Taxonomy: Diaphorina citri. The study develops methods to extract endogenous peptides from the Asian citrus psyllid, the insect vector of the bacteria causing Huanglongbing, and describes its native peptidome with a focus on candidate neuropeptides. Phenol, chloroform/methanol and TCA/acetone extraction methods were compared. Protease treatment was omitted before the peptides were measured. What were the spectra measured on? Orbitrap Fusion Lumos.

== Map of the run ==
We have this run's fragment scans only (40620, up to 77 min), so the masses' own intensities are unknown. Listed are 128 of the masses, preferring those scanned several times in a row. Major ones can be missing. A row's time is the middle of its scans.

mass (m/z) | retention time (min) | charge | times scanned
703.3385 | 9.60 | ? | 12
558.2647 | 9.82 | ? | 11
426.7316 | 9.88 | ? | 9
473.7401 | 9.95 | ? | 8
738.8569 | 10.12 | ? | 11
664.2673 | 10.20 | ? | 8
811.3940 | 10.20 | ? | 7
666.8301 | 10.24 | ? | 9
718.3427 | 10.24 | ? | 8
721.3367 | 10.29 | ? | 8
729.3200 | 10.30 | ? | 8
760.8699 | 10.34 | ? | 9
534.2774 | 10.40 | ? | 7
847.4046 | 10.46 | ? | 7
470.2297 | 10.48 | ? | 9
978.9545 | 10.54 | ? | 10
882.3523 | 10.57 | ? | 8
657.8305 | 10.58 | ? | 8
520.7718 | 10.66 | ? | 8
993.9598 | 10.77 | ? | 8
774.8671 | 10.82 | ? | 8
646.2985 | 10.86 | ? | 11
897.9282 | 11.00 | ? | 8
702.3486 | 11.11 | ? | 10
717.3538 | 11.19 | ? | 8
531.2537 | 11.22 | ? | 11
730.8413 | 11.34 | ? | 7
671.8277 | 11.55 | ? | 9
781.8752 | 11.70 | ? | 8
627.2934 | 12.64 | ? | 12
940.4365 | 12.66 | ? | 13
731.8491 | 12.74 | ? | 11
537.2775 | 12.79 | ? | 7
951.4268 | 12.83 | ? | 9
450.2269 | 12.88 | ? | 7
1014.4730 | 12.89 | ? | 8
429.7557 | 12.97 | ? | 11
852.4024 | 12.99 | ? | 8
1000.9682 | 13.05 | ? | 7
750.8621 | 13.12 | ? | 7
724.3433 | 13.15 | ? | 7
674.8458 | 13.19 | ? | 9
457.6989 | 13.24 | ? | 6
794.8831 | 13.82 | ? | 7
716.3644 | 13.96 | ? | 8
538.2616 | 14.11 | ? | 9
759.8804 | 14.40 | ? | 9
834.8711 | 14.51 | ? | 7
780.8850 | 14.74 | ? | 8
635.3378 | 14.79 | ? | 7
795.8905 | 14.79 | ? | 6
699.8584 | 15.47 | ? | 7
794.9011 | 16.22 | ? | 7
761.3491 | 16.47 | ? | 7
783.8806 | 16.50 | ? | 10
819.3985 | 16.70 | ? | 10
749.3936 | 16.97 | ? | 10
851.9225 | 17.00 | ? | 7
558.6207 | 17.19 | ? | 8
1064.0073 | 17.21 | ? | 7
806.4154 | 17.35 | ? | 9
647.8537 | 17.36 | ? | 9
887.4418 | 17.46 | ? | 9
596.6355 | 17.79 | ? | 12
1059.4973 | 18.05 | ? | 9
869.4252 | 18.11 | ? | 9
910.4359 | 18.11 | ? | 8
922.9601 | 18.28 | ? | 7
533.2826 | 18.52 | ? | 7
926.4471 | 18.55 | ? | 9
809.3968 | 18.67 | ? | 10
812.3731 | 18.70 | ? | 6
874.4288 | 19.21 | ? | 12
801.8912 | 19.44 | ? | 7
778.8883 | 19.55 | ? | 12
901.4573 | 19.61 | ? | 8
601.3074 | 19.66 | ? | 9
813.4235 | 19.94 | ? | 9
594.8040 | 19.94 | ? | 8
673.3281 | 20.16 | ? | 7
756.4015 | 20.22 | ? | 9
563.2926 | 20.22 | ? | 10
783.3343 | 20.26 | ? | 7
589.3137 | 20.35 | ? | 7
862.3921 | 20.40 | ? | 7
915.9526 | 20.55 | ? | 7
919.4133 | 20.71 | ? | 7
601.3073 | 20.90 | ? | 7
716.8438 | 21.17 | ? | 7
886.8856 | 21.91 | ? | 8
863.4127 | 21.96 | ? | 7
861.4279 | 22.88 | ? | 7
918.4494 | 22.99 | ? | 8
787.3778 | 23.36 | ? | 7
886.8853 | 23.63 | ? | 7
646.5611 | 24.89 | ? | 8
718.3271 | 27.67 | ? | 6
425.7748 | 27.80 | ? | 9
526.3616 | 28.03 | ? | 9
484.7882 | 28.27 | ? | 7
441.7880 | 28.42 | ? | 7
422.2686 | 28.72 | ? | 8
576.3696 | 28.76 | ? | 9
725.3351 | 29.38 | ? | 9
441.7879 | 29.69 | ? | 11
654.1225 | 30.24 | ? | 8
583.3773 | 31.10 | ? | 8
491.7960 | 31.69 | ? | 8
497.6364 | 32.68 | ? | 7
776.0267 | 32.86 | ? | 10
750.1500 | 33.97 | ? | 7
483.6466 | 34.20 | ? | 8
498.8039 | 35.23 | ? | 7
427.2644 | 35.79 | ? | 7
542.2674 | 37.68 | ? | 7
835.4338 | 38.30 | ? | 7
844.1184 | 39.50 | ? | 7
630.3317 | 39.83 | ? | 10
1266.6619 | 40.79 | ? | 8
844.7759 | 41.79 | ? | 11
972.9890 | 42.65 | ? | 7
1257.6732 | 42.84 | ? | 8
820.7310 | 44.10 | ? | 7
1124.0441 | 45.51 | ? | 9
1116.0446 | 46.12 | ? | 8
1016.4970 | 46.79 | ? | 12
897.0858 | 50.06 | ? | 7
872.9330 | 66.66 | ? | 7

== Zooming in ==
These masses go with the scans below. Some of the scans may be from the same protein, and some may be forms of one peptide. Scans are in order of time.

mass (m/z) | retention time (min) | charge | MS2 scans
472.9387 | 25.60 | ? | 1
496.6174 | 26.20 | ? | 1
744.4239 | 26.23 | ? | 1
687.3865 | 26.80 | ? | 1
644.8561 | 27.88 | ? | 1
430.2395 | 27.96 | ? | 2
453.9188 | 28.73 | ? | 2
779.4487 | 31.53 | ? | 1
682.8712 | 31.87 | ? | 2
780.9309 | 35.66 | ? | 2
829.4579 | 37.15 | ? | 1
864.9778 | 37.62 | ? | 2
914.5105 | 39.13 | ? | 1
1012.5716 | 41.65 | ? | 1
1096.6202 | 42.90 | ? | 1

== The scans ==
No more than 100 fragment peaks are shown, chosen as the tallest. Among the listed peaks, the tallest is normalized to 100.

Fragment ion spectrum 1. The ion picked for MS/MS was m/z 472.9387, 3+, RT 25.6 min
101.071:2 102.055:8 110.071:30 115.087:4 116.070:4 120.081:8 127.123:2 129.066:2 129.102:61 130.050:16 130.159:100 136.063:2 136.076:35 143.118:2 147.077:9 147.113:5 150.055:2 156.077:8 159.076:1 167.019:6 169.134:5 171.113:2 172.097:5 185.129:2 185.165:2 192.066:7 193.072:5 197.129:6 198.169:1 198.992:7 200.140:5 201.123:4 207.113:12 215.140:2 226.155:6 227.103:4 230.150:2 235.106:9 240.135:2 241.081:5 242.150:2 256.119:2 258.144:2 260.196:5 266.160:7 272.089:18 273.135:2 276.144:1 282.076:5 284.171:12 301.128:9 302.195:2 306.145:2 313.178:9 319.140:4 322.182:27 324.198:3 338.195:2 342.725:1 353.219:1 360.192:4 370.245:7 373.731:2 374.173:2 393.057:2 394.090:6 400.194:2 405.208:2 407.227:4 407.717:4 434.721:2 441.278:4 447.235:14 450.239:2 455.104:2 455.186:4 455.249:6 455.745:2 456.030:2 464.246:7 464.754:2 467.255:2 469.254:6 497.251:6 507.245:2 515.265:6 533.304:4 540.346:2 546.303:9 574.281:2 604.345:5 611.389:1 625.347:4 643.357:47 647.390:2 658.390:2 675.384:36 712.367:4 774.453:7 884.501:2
Identified fragments:
ion	m/z
y1 +K	147.113
y2 +H	284.171
y3 +Y	447.235
y4 +V	546.303
y5 +P	643.357
y5++	322.182
y8 +AAV	884.501
b2 +YA	235.106
b3 +A	306.145
b5 +KV	533.304
b6 +A	604.345
b7 +A	675.384
b7++	338.195
b8 +V	774.453
y1-H2O	129.102
y2-H2O	266.160
a2	207.113
a7	647.390
internal VAA	242.150
internal PVY	360.192
internal AAKV	370.245
internal PVYH	497.251
imm(H)	110.071
imm(Y)	136.076
Sequence: YAAKVAAVPVYHK - secure
Protein: Cuticle protein 7-like (LOC103519424, A0A1S3DIR9)

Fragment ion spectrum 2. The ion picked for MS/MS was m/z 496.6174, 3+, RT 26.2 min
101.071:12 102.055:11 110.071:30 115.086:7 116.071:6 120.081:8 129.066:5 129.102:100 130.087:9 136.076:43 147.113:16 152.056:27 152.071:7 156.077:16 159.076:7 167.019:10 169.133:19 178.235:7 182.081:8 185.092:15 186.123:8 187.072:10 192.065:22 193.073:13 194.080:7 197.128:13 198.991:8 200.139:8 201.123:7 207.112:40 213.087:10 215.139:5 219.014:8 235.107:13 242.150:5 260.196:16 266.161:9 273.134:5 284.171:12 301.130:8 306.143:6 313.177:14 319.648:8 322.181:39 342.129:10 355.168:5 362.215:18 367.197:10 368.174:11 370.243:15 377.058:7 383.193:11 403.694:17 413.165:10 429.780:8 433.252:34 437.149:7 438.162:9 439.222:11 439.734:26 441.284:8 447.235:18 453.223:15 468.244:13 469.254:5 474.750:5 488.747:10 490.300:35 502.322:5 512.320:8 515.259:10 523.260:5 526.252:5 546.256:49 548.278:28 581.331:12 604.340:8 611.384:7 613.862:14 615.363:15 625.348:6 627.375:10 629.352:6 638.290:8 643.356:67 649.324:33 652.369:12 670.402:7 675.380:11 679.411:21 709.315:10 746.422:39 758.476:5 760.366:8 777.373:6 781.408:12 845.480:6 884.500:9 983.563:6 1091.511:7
Compared with scan 1, this peptide measures about 71.04 Da heavier. The peaks in common include that scan's y1, y2, y3, y5, y5++ and y8. Shifted by that mass: scan 1's b2 to 306.143 (b3 here), b5 to 604.340 (b6 here), b6 to 675.380 (b7 here), b7 to 746.422 (b8 here), b8 to 845.480 (b9 here).
Identified fragments:
ion	m/z
y1 +K	147.113
y2 +H	284.171
y3 +Y	447.235
y5 +PV	643.356
y5++	322.181
y8 +AAV	884.500
y9 +V	983.563
y12++ +AAK	627.375
b2 +AY	235.107
b3 +A	306.143
b6 +AKV	604.340
b7 +A	675.380
b8 +A	746.422
b9 +V	845.480
y1-H2O	129.102
y1-NH3	130.087
y2-H2O	266.161
a2	207.112
internal VAA	242.150
internal AAKV	370.243
imm(H)	110.071
imm(Y)	136.076
Sequence: AYAAKVAAVPVYHK - secure
Protein: Cuticle protein 7-like (LOC103519424, A0A1S3DIR9)

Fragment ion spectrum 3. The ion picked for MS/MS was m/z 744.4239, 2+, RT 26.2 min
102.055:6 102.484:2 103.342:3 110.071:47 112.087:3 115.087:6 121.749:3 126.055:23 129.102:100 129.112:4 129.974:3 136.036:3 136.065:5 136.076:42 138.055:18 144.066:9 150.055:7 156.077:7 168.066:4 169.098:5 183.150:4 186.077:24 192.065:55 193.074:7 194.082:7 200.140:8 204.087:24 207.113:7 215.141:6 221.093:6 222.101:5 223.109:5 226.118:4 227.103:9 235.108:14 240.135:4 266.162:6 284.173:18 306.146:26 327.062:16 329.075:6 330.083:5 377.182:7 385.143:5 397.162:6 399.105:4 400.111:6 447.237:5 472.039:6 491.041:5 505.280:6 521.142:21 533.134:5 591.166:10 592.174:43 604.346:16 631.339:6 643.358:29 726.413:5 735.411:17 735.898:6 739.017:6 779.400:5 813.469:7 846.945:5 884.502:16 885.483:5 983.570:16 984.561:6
Same neutral mass as scan 2, in a different charge state and at about the same time. Recurring here: scan 2's b2, b3, b6, y2, y3, y5, y8 and y9.
Identified fragments:
ion	m/z
y2 +HK	284.173
y3 +Y	447.237
y5 +PV	643.358
y7 +AV	813.469
y8 +A	884.502
y9 +V	983.570
b2 +AY	235.108
b3 +A	306.146
b4 +A	377.182
b5 +K	505.280
b6 +V	604.346
y1-H2O	129.102
y2-H2O	266.162
a2	207.113
imm(H)	110.071
imm(Y)	136.076
Sequence: AYAAKVAAVPVYHK - secure
Protein: Cuticle protein 7-like (LOC103519424, A0A1S3DIR9)

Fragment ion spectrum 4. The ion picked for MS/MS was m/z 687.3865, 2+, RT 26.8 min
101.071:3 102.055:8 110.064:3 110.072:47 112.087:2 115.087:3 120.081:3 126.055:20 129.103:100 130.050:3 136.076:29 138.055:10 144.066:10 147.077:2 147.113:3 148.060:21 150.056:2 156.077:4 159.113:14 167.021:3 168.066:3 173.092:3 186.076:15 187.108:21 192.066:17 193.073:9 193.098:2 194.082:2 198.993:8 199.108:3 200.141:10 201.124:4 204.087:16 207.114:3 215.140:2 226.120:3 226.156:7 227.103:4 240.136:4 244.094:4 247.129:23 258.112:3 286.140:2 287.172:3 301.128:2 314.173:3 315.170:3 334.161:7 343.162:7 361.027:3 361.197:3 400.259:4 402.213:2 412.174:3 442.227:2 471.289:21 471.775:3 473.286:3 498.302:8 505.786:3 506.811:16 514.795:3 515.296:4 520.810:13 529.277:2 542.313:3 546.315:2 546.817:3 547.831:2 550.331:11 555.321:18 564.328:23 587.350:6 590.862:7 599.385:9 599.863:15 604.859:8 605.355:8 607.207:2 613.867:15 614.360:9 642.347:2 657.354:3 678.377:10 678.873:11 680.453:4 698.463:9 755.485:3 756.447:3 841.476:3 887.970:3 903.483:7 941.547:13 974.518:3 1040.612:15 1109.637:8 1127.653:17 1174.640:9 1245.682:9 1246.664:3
Identified fragments:
ion	m/z
y1 +E	148.060
y2 +V	247.129
y3 +S	334.161
y9	903.483
y10 +A	974.518
y12 +SL	1174.640
y13 +A	1245.682
b2 +KA	200.141
b3 +S	287.172
b4 +L	400.259
b5 +A	471.289
b6 +K	599.385
b7 +V	698.463
b8 +G	755.485
b10 +GE	941.547
b11 +V	1040.612
b11++	520.810
b12 +S	1127.653
b12++	564.328
b13++ +V	613.867
y1-H2O	130.050
b7-H2O	680.453
b12-H2O	1109.637
b12-H2O++	555.321
b13-H2O++	604.859
b13-NH3++	605.355
precursor-H2O++	678.377
precursor-NH3++	678.873
internal GGE	244.094
internal GEV	286.140
internal VGGE	343.162
imm(E)	102.055
Sequence: KASLAKVGGEVSVE - secure
Protein: Uncharacterized protein LOC108252404 (LOC108252404, A0A1S4EBY1)

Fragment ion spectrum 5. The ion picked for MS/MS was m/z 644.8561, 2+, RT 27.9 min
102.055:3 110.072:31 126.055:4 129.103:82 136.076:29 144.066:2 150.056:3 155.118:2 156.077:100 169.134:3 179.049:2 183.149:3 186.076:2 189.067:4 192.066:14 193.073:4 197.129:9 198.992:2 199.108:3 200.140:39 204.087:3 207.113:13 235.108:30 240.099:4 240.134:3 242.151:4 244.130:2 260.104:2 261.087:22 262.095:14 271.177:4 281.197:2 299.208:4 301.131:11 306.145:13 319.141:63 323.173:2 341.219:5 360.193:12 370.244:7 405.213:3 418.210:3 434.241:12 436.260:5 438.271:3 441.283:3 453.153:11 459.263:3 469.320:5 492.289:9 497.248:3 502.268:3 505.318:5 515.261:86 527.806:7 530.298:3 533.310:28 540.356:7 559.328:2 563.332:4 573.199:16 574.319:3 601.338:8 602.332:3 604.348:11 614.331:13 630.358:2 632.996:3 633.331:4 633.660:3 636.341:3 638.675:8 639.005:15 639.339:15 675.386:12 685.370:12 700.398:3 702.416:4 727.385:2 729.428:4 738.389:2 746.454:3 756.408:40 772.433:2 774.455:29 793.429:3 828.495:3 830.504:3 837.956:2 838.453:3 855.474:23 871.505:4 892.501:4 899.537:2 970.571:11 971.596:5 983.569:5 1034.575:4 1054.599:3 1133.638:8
Against scan 1, the neutral mass is about 128.10 Da lighter. The peaks in common include scan 1's b2, b3, b5, b6, b7 and b8. Shifted by that mass: scan 1's y2 to 156.077 (y1 here), y3 to 319.141 (y2 here), y4 to 418.210 (y3 here), y5 to 515.261 (y4 here), y8 to 756.408 (y7 here).
Identified fragments:
ion	m/z
y1 +H	156.077
y2 +Y	319.141
y3 +V	418.210
y4 +P	515.261
y5 +V	614.331
y6 +A	685.370
y7 +A	756.408
y8 +V	855.474
y9 +K	983.569
y9++	492.289
y10 +A	1054.599
y10++	527.806
y11++ +A	563.332
b2 +YA	235.108
b3 +A	306.145
b4 +K	434.241
b5 +V	533.310
b6 +A	604.348
b7 +A	675.386
b8 +V	774.455
b9 +P	871.505
b9++	436.260
b10 +V	970.571
b11 +Y	1133.638
y2-H2O	301.131
y4-H2O	497.248
a2	207.113
a5	505.318
a8	746.454
precursor-NH3++	636.341
internal VP-CO	169.134
internal VP	197.129
internal AK	200.140
internal VAA	242.151
internal AAK	271.177
internal AKV	299.208
internal VAAV	341.219
internal PVY	360.193
internal AAKV	370.244
internal VPVY	459.263
imm(H)	110.072
imm(Y)	136.076
Sequence: YAAKVAAVPVYH - secure
Protein: Cuticle protein 7-like (LOC103519424, A0A1S3DIR9)

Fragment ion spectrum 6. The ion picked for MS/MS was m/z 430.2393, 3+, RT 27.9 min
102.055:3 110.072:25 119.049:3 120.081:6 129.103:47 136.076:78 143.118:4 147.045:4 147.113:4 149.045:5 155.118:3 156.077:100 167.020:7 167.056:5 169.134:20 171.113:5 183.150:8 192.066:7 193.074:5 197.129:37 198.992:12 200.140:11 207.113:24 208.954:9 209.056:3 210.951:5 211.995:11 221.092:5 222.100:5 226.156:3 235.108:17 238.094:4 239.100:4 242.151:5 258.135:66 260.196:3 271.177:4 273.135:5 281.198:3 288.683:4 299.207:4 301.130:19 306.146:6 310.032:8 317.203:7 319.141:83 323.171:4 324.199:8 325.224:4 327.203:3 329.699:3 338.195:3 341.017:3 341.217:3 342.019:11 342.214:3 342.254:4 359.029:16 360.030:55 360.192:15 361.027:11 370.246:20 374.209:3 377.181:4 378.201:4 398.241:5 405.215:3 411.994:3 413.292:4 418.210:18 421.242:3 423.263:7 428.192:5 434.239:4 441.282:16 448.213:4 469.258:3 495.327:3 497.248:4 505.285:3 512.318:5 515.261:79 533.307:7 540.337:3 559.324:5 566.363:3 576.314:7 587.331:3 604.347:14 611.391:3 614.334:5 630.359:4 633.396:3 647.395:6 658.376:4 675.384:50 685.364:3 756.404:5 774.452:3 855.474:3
The same neutral mass as scan 5, in a different charge state and at about the same time. The peaks in common include scan 5's y1, y2, y3, y4, y5, y6, y7 and y8.
Identified fragments:
ion	m/z
y1 +H	156.077
y2 +Y	319.141
y3 +V	418.210
y4 +P	515.261
y4++	258.135
y5 +V	614.334
y6 +A	685.364
y7 +A	756.404
y8 +V	855.474
b2 +YA	235.108
b3 +A	306.146
b4 +K	434.239
b5 +V	533.307
b6 +A	604.347
b7 +A	675.384
b7++	338.195
b8 +V	774.452
y2-H2O	301.130
y4-H2O	497.248
a2	207.113
internal VA-CO	143.118
internal VP-CO	169.134
internal VA	171.113
internal VP	197.129
internal AK	200.140
internal VAA	242.151
internal AAK	271.177
internal AKV	299.207
internal VAAV	341.217
internal PVY	360.192
internal AAKV	370.246
imm(H)	110.072
imm(Y)	136.076
Sequence: YAAKVAAVPVYH - secure
Protein: Cuticle protein 7-like (LOC103519424, A0A1S3DIR9)

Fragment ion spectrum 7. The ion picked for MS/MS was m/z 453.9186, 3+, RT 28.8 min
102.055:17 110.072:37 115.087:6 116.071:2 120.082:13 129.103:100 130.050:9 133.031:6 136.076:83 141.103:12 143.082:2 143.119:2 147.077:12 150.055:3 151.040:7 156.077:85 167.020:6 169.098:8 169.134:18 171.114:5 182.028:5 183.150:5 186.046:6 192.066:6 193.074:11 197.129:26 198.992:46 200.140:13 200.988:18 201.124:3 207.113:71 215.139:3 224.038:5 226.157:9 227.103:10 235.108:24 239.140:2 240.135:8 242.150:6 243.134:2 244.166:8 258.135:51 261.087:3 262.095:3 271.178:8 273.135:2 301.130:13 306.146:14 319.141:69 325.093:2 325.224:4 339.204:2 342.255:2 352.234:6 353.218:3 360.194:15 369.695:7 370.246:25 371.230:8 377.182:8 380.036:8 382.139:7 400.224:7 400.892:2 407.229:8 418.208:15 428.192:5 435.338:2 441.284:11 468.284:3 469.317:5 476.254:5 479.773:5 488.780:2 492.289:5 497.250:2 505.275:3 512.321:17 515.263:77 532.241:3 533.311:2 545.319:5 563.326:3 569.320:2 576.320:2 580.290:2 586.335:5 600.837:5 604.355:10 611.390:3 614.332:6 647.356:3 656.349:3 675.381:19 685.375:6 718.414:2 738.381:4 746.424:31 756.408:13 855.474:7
Compared with scan 5, this peptide measures about 71.04 Da heavier. Shared peaks include scan 5's y3, y4, y5, y6, y7, y8, y9++ and y11++. Moved by the same mass: that scan's b2 to 306.146 (b3 here), b3 to 377.182 (b4 here), b4 to 505.275 (b5 here), b5 to 604.355 (b6 here), b6 to 675.381 (b7 here).
Identified fragments:
ion	m/z
y1 +H	156.077
y2 +Y	319.141
y3 +V	418.208
y4 +P	515.263
y4++	258.135
y5 +V	614.332
y6 +A	685.375
y7 +A	756.408
y8 +V	855.474
y9++ +K	492.289
y11++ +AA	563.326
b2 +AY	235.108
b3 +A	306.146
b4 +A	377.182
b5 +K	505.275
b6 +V	604.355
b7 +A	675.381
b8 +A	746.424
y2-H2O	301.130
y4-H2O	497.250
b6-H2O	586.335
a2	207.113
internal AA-CO	115.087
internal AA	143.082
internal VA-CO	143.119
internal VP-CO	169.134
internal VA	171.114
internal VP	197.129
internal AK	200.140
internal VAA	242.150
internal AAK	271.178
internal AAVP	339.204
internal PVY	360.194
internal AAKV	370.246
imm(H)	110.072
imm(Y)	136.076
Sequence: AYAAKVAAVPVYH - secure
Protein: Cuticle protein 7-like (LOC103519424, A0A1S3DIR9)

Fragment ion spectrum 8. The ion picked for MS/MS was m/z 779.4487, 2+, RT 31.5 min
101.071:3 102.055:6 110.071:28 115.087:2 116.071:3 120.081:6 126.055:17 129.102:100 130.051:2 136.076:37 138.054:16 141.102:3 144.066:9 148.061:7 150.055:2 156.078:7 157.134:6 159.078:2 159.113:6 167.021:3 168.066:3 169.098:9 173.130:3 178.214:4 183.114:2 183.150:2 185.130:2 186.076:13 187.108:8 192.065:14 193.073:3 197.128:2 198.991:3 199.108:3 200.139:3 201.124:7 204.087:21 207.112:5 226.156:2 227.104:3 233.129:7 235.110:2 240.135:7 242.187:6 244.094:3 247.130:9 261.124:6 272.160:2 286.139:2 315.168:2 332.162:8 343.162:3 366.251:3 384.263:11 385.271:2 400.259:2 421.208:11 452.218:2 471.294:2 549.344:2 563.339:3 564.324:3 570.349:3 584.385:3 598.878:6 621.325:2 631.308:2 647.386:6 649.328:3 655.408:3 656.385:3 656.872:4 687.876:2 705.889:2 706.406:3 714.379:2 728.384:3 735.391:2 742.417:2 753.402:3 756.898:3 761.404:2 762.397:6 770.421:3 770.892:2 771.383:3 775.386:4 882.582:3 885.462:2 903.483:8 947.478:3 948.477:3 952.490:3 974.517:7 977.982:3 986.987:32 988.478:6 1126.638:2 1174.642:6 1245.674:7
Compared with scan 4, the neutral mass is about 184.12 Da heavier. Recurring here: that scan's y1, y2, y9, y10, y12 and y13. Moved by the same mass, divided by the ion's charge: scan 4's b2 to 384.263 (b4 here), b3 to 471.294 (b5 here), b4 to 584.385 (b6 here), b7 to 882.582 (b9 here), b12++ to 656.385 (b14++ here).
Identified fragments:
ion	m/z
y1 +E	148.061
y2 +V	247.130
y8	775.386
y9 +K	903.483
y10 +A	974.517
y12 +SL	1174.642
y13 +A	1245.674
b2 +AL	185.130
b4 +KA	384.263
b5 +S	471.294
b6 +L	584.385
b9 +AKV	882.582
b12++ +GGE	563.339
b14++ +VS	656.385
y1-H2O	130.051
y9-H2O	885.462
b4-H2O	366.251
b14-H2O++	647.386
a2	157.134
imm(E)	102.055
Sequence: ALKASLAKVGGEVSVE - secure
Protein: Uncharacterized protein LOC108252404 (LOC108252404, A0A1S4EBY1)

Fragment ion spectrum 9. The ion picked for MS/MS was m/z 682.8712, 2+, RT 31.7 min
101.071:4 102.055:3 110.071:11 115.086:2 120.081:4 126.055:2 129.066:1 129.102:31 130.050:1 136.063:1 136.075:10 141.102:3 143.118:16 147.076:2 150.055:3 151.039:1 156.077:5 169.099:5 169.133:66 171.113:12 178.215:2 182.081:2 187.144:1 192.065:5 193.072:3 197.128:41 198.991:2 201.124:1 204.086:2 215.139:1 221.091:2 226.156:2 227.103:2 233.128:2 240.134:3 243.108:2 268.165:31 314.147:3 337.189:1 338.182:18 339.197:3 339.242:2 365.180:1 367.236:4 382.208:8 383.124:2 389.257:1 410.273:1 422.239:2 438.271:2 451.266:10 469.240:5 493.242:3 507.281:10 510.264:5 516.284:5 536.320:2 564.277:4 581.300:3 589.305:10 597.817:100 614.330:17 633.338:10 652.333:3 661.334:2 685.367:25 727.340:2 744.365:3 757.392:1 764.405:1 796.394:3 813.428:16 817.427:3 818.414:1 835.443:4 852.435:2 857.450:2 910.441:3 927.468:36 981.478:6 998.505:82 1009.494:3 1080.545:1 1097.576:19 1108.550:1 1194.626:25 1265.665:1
Identified fragments:
ion	m/z
y1 +Y	182.081
y2 +R	338.182
y3 +I	451.266
y4 +Y	614.330
y5 +A	685.367
y6 +Q	813.428
y7 +N	927.468
y8 +A	998.505
y9 +V	1097.576
y10 +P	1194.626
y10++	597.817
y11 +A	1265.665
y11++	633.338
b2 +VA	171.113
b3 +P	268.165
b4 +V	367.236
b5 +A	438.271
y6-NH3	796.394
y7-NH3	910.441
y8-NH3	981.478
y9-NH3	1080.545
y10-NH3++	589.305
a2	143.118
a4	339.242
a5	410.273
internal AP-CO	141.102
internal AP	169.099
internal PV-CO	169.133
internal PV	197.128
internal NQ	243.108
internal ANQ	314.147
internal PVAN	382.208
internal PVANQ	510.264
internal PVANQA	581.300
imm(Q)	101.071
imm(Y)	136.075
Sequence: VAPVANQAYIRY - secure
Protein: Larval cuticle protein A2B-like (LOC103516677, A0A1S3DFD7)

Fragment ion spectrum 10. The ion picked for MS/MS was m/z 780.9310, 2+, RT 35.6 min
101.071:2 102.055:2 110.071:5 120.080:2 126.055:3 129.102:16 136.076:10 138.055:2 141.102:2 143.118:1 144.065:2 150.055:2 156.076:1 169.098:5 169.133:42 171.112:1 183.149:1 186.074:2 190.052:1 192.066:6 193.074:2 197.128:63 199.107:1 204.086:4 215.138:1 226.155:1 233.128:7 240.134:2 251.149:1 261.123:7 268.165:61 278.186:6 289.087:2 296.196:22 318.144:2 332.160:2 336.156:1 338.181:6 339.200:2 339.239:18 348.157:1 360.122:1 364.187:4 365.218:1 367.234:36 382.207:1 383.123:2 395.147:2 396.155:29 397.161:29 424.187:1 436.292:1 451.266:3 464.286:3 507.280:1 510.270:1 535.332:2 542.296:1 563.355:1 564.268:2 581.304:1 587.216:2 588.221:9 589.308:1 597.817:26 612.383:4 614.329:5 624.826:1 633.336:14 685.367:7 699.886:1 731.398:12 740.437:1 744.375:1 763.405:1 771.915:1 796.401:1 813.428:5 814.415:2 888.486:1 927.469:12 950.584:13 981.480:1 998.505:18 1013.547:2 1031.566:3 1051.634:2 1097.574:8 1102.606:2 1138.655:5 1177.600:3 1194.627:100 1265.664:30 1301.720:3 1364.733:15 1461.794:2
Against scan 9, this peptide measures about 196.12 Da heavier. Recurring here: scan 9's y6, y7, y8, y9, y10, y10++, y11 and y11++. Moved by the same mass: scan 9's b2 to 367.234 (b4 here), b3 to 464.286 (b5 here), b4 to 563.355 (b6 here).
Identified fragments:
ion	m/z
y2 +RY	338.181
y3 +I	451.266
y4 +Y	614.329
y5 +A	685.367
y6 +Q	813.428
y7 +N	927.469
y8 +A	998.505
y9 +V	1097.574
y10 +P	1194.627
y10++	597.817
y11 +A	1265.664
y11++	633.336
y12 +V	1364.733
y13 +P	1461.794
y13++	731.398
b2 +VP	197.128
b3 +V	296.196
b4 +A	367.234
b5 +P	464.286
b6 +V	563.355
y6-NH3	796.401
y8-NH3	981.480
y10-NH3	1177.600
y10-NH3++	589.308
y11-NH3++	624.826
b3-H2O	278.186
a2	169.133
a4	339.239
a5	436.292
internal AP-CO	141.102
internal VA-CO	143.118
internal AP	169.098
internal VA	171.112
internal PVA	268.165
internal PVAP	365.218
internal PVAN	382.207
internal PVANQ	510.270
internal PVANQA	581.304
imm(Q)	101.071
imm(Y)	136.076
Sequence: VPVAPVANQAYIRY - secure
Protein: Larval cuticle protein A2B-like (LOC103516677, A0A1S3DFD7)
Looks chimeric with: YPYSTPIQPVVRAA [z=2] - b2 261.123, b3 424.187, y6 612.383, y7 740.437, y9 950.584, y11 1138.655, y12 1301.720

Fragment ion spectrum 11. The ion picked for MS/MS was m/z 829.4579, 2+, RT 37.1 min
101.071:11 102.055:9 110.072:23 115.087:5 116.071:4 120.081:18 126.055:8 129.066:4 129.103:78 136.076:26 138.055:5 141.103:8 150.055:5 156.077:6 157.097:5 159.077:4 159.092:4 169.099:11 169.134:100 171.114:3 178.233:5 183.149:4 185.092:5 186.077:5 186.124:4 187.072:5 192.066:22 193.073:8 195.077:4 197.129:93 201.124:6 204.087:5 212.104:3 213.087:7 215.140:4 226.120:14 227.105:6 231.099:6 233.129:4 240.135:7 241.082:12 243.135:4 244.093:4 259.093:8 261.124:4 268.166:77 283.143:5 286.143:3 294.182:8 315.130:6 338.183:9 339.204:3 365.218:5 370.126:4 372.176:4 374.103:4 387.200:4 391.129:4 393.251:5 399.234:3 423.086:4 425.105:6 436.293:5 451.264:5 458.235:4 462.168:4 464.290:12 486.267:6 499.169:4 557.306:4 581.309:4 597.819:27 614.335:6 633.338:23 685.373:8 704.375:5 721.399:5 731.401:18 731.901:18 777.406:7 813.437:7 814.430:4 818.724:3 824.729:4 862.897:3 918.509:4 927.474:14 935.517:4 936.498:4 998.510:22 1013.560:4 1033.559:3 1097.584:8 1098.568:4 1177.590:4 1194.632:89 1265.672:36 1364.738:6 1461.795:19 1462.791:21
Against scan 10, this peptide measures about 97.05 Da heavier. The peaks in common include scan 10's y9, y10, y10++, y11, y11++, y12, y13 and y13++. Moved by the same mass: that scan's b2 to 294.182 (b3 here), b3 to 393.251 (b4 here), b4 to 464.290 (b5 here).
Identified fragments:
ion	m/z
y2 +RY	338.183
y3 +I	451.264
y4 +Y	614.335
y5 +A	685.373
y6 +Q	813.437
y7 +N	927.474
y8 +A	998.510
y9 +V	1097.584
y10 +P	1194.632
y10++	597.819
y11 +A	1265.672
y11++	633.338
y12 +V	1364.738
y13 +P	1461.795
y13++	731.401
b2 +PV	197.129
b3 +P	294.182
b4 +V	393.251
b5 +A	464.290
a2	169.134
a5	436.293
internal AP-CO	141.103
internal AP	169.099
internal VA	171.114
internal PVA	268.166
internal APVA	339.204
internal PVAP	365.218
internal PVANQA	581.309
imm(Q)	101.071
imm(Y)	136.076
y13++ isotope	731.901
y13 isotope	1462.791
Sequence: PVPVAPVANQAYIRY - secure
Protein: Larval cuticle protein A2B-like (LOC103516677, A0A1S3DFD7)

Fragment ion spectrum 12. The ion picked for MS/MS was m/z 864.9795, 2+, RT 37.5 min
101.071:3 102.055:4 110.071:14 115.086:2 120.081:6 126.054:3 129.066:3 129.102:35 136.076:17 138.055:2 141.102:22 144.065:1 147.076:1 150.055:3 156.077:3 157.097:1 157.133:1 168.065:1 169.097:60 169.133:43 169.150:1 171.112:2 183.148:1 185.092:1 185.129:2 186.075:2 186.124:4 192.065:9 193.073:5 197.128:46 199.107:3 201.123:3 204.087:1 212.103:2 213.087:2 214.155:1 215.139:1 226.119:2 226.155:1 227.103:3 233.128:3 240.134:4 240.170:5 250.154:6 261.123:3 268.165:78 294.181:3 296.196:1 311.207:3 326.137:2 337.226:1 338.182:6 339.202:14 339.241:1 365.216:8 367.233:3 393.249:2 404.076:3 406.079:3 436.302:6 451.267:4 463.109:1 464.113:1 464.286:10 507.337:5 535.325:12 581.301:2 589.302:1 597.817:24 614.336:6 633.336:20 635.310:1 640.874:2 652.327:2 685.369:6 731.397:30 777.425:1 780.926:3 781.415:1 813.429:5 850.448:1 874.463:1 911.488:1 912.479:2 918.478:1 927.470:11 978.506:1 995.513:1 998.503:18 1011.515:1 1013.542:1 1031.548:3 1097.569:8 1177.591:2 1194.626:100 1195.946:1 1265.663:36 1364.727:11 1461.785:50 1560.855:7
Relative to scan 11, this peptide measures about 71.04 Da heavier. The peaks in common include scan 11's y9, y10, y10++, y11, y11++, y12, y13 and y13++. Shifted by that mass: scan 11's b2 to 268.165 (b3 here), b3 to 365.216 (b4 here), b4 to 464.286 (b5 here), b5 to 535.325 (b6 here).
Identified fragments:
ion	m/z
y2 +RY	338.182
y3 +I	451.267
y4 +Y	614.336
y5 +A	685.369
y6 +Q	813.429
y7 +N	927.470
y8 +A	998.503
y9 +V	1097.569
y10 +P	1194.626
y10++	597.817
y11 +A	1265.663
y11++	633.336
y12 +V	1364.727
y13 +P	1461.785
y13++	731.397
y14 +V	1560.855
y14++	780.926
b2 +AP	169.097
b3 +V	268.165
b4 +P	365.216
b5 +V	464.286
b6 +A	535.325
y10-NH3	1177.591
y10-NH3++	589.302
b3-H2O	250.154
a2	141.102
a3	240.170
a4	337.226
internal PV-CO	169.133
internal VA	171.112
internal PV	197.128
internal PVP	294.181
internal VPV	296.196
internal APVA	339.202
internal VPVA	367.233
internal PVPV	393.249
internal PVANQA	581.301
imm(Q)	101.071
imm(Y)	136.076
Sequence: APVPVAPVANQAYIRY - secure
Protein: Larval cuticle protein A2B-like (LOC103516677, A0A1S3DFD7)

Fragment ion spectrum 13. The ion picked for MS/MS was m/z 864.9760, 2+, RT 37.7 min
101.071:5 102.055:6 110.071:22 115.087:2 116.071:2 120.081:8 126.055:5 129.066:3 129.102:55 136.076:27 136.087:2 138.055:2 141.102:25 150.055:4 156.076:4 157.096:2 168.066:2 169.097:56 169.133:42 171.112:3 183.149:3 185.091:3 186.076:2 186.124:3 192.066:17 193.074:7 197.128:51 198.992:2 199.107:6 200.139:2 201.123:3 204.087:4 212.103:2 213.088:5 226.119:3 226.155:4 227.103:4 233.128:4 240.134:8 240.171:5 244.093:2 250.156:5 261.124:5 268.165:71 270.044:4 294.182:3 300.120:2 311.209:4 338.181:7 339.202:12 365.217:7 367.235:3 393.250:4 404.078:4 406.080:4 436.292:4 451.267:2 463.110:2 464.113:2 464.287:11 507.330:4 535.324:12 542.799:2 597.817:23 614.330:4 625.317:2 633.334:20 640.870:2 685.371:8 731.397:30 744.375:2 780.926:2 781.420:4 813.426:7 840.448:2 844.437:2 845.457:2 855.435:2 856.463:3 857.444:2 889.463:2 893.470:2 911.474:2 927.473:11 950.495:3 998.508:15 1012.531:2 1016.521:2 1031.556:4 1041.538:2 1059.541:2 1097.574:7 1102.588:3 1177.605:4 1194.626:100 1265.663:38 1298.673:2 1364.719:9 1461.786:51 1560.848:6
The same precursor as scan 12 and at about the same time. Shared peaks include that scan's y10, y10++, y11, y11++, y13, y13++, y14 and y14++.
Identified fragments:
ion	m/z
y2 +RY	338.181
y3 +I	451.267
y4 +Y	614.330
y5 +A	685.371
y6 +Q	813.426
y7 +N	927.473
y8 +A	998.508
y9 +V	1097.574
y10 +P	1194.626
y10++	597.817
y11 +A	1265.663
y11++	633.334
y13 +PV	1461.786
y13++	731.397
y14 +V	1560.848
y14++	780.926
b2 +AP	169.097
b3 +V	268.165
b4 +P	365.217
b5 +V	464.287
b6 +A	535.324
y10-NH3	1177.605
b3-H2O	250.156
a2	141.102
a3	240.171
a5	436.292
a6	507.330
precursor-NH3++	856.463
internal PV-CO	169.133
internal VA	171.112
internal PV	197.128
internal PVP	294.182
internal APVA	339.202
internal VPVA	367.235
internal PVPV	393.250
imm(Q)	101.071
imm(Y)	136.076
Sequence: APVPVAPVANQAYIRY - secure
Protein: Larval cuticle protein A2B-like (LOC103516677, A0A1S3DFD7)

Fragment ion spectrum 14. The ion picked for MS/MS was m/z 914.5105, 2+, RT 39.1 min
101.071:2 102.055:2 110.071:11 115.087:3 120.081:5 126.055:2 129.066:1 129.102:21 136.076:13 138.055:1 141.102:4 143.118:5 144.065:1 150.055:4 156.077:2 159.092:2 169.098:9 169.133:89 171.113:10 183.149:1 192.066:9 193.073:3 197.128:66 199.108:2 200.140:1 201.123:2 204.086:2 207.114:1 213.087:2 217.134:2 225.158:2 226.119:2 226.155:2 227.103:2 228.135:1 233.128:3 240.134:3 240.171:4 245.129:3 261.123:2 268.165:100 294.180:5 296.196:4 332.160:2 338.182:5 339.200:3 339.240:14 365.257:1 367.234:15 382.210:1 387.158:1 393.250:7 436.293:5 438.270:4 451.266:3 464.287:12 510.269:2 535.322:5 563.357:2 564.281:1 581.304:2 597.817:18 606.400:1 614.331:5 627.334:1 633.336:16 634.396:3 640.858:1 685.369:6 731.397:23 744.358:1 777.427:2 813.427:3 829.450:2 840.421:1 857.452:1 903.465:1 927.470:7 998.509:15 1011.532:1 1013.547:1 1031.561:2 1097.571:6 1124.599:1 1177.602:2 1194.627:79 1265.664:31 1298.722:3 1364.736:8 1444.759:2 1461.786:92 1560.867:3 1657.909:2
Compared with scan 12, this peptide measures about 99.06 Da heavier. Recurring here: that scan's y10, y10++, y11, y11++, y12, y13, y13++ and y14. Moved by the same mass: that scan's b2 to 268.165 (b3 here), b3 to 367.234 (b4 here), b4 to 464.287 (b5 here), b5 to 563.357 (b6 here), b6 to 634.396 (b7 here).
Identified fragments:
ion	m/z
y2 +RY	338.182
y3 +I	451.266
y4 +Y	614.331
y5 +A	685.369
y6 +Q	813.427
y7 +N	927.470
y8 +A	998.509
y9 +V	1097.571
y10 +P	1194.627
y10++	597.817
y11 +A	1265.664
y11++	633.336
y12 +V	1364.736
y13 +P	1461.786
y13++	731.397
y14 +V	1560.867
y15 +P	1657.909
y15++	829.450
b2 +VA	171.113
b3 +P	268.165
b4 +V	367.234
b5 +P	464.287
b6 +V	563.357
b7 +A	634.396
y10-NH3	1177.602
y13-NH3	1444.759
a2	143.118
a3	240.171
a4	339.240
a5	436.293
a7	606.400
internal AP-CO	141.102
internal AP	169.098
internal PV-CO	169.133
internal PV	197.128
internal PVP	294.180
internal VPV	296.196
internal APVA	339.200
internal PVAN	382.210
internal PVPV	393.250
internal PVANQ	510.269
internal PVAPVA	535.322
internal PVANQA	581.304
imm(Q)	101.071
imm(Y)	136.076
Sequence: VAPVPVAPVANQAYIRY - secure
Protein: Larval cuticle protein A2B-like (LOC103516677, A0A1S3DFD7)

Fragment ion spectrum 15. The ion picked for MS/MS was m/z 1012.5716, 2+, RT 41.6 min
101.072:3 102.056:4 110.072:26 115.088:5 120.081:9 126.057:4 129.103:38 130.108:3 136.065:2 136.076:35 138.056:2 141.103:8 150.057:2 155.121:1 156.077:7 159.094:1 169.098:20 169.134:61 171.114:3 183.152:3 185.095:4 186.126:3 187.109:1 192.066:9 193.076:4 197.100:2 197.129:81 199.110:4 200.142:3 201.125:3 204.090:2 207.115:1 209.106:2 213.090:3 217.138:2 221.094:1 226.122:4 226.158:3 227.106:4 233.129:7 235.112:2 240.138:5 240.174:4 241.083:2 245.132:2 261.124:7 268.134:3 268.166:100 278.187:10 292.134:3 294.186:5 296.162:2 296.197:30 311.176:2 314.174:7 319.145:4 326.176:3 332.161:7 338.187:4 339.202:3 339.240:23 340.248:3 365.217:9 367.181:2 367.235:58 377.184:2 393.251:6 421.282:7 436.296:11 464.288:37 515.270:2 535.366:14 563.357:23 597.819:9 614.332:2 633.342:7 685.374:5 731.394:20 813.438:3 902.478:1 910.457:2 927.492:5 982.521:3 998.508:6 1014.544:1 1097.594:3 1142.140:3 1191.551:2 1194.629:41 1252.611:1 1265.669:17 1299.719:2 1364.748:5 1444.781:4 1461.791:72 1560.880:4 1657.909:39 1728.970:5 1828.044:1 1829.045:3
Against scan 14, this peptide measures about 196.12 Da heavier. Recurring here: that scan's y10++, y11, y11++, y12, y13, y13++, y14 and y15. Shifted by that mass: scan 14's b2 to 367.235 (b4 here), b3 to 464.288 (b5 here), b4 to 563.357 (b6 here).
Identified fragments:
ion	m/z
y2 +RY	338.187
y4 +YI	614.332
y5 +A	685.374
y6 +Q	813.438
y8 +AN	998.508
y9 +V	1097.594
y10 +P	1194.629
y10++	597.819
y11 +A	1265.669
y11++	633.342
y12 +V	1364.748
y13 +P	1461.791
y13++	731.394
y14 +V	1560.880
y15 +P	1657.909
y16 +A	1728.970
y17 +V	1828.044
b2 +VP	197.129
b3 +V	296.197
b4 +A	367.235
b5 +P	464.288
b6 +V	563.357
y7-NH3	910.457
y13-NH3	1444.781
b3-H2O	278.187
a2	169.134
a4	339.240
a5	436.296
a6	535.366
internal AP-CO	141.103
internal AP	169.098
internal VA	171.114
internal PVA	268.166
internal APVA	339.202
internal PVAP	365.217
internal PVPV	393.251
imm(Q)	101.072
imm(Y)	136.076
y17 isotope	1829.045
Sequence: VPVAPVPVAPVANQAYIRY - secure
Protein: Larval cuticle protein A2B-like (LOC103516677, A0A1S3DFD7)

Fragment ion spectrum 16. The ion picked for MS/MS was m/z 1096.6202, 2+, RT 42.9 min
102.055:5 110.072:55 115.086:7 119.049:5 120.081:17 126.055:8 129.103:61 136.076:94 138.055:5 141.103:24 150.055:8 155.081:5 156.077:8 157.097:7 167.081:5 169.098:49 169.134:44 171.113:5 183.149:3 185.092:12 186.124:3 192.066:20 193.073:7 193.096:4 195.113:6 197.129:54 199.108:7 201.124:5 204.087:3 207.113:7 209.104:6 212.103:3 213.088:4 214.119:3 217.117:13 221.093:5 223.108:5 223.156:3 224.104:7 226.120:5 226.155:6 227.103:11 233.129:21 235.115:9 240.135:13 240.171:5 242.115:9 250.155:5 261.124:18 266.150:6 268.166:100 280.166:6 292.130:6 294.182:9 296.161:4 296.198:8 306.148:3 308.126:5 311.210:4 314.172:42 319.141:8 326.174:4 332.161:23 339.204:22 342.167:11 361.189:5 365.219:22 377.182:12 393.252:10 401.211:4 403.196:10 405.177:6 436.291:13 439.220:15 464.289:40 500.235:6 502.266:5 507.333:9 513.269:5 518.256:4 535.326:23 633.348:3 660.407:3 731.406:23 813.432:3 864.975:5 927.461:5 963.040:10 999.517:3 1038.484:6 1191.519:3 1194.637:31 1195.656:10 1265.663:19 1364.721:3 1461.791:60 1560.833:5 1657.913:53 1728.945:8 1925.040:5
Relative to scan 15, this peptide measures about 168.10 Da heavier. Shared peaks include scan 15's y10, y11, y11++, y12, y13, y13++, y15 and y16. Moved by the same mass: that scan's b2 to 365.219 (b4 here), b3 to 464.289 (b5 here), b4 to 535.326 (b6 here).
Identified fragments:
ion	m/z
y6	813.432
y7 +N	927.461
y10 +PVA	1194.637
y11 +A	1265.663
y11++	633.348
y12 +V	1364.721
y13 +P	1461.791
y13++	731.406
y14 +V	1560.833
y15 +P	1657.913
y16 +A	1728.945
y16++	864.975
y18 +PV	1925.040
y18++	963.040
b2 +AP	169.098
b3 +V	268.166
b4 +P	365.219
b5 +V	464.289
b6 +A	535.326
b3-H2O	250.155
a2	141.103
a3	240.171
a5	436.291
a6	507.333
internal PV-CO	169.134
internal VA	171.113
internal PV	197.129
internal PVP	294.182
internal VPV	296.198
internal APVA	339.204
internal PVPV	393.252
imm(Y)	136.076
Sequence: APVPVAPVPVAPVANQAYIRY - secure
Protein: Larval cuticle protein A2B-like (LOC103516677, A0A1S3DFD7)

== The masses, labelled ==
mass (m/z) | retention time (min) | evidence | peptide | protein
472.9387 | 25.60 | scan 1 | YAAKVAAVPVYHK | Cuticle protein 7-like (A0A1S3DIR9)
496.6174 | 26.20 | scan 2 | AYAAKVAAVPVYHK | Cuticle protein 7-like (A0A1S3DIR9)
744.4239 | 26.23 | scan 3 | AYAAKVAAVPVYHK | Cuticle protein 7-like (A0A1S3DIR9)
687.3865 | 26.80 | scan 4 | KASLAKVGGEVSVE | Uncharacterized protein LOC108252404 (A0A1S4EBY1)
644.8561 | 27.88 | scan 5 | YAAKVAAVPVYH | Cuticle protein 7-like (A0A1S3DIR9)
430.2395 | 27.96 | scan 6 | YAAKVAAVPVYH | Cuticle protein 7-like (A0A1S3DIR9)
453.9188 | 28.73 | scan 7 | AYAAKVAAVPVYH | Cuticle protein 7-like (A0A1S3DIR9)
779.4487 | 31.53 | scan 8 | ALKASLAKVGGEVSVE | Uncharacterized protein LOC108252404 (A0A1S4EBY1)
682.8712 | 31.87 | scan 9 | VAPVANQAYIRY | Larval cuticle protein A2B-like (A0A1S3DFD7)
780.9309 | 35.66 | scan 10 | VPVAPVANQAYIRY | Larval cuticle protein A2B-like (A0A1S3DFD7)
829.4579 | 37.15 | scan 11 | PVPVAPVANQAYIRY | Larval cuticle protein A2B-like (A0A1S3DFD7)
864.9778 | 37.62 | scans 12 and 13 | APVPVAPVANQAYIRY | Larval cuticle protein A2B-like (A0A1S3DFD7)
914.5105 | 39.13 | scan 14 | VAPVPVAPVANQAYIRY | Larval cuticle protein A2B-like (A0A1S3DFD7)
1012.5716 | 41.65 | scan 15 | VPVAPVPVAPVANQAYIRY | Larval cuticle protein A2B-like (A0A1S3DFD7)
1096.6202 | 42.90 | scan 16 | APVPVAPVPVAPVANQAYIRY | Larval cuticle protein A2B-like (A0A1S3DFD7)

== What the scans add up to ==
- Scans 1, 2, 3, 5, 6 and 7: 4 peptides of Cuticle protein 7-like (LOC103519424, A0A1S3DIR9). These scans cover residues 181-194 of its 194 residues.
- Scans 4 and 8: 2 peptides of Uncharacterized protein LOC108252404 (LOC108252404, A0A1S4EBY1). These scans cover residues 366-381 of its 381 residues.
- Scans 9, 10, 11, 12, 13, 14, 15 and 16: 7 peptides of Larval cuticle protein A2B-like (LOC103516677, A0A1S3DFD7). These scans cover residues 122-142 of its 142 residues.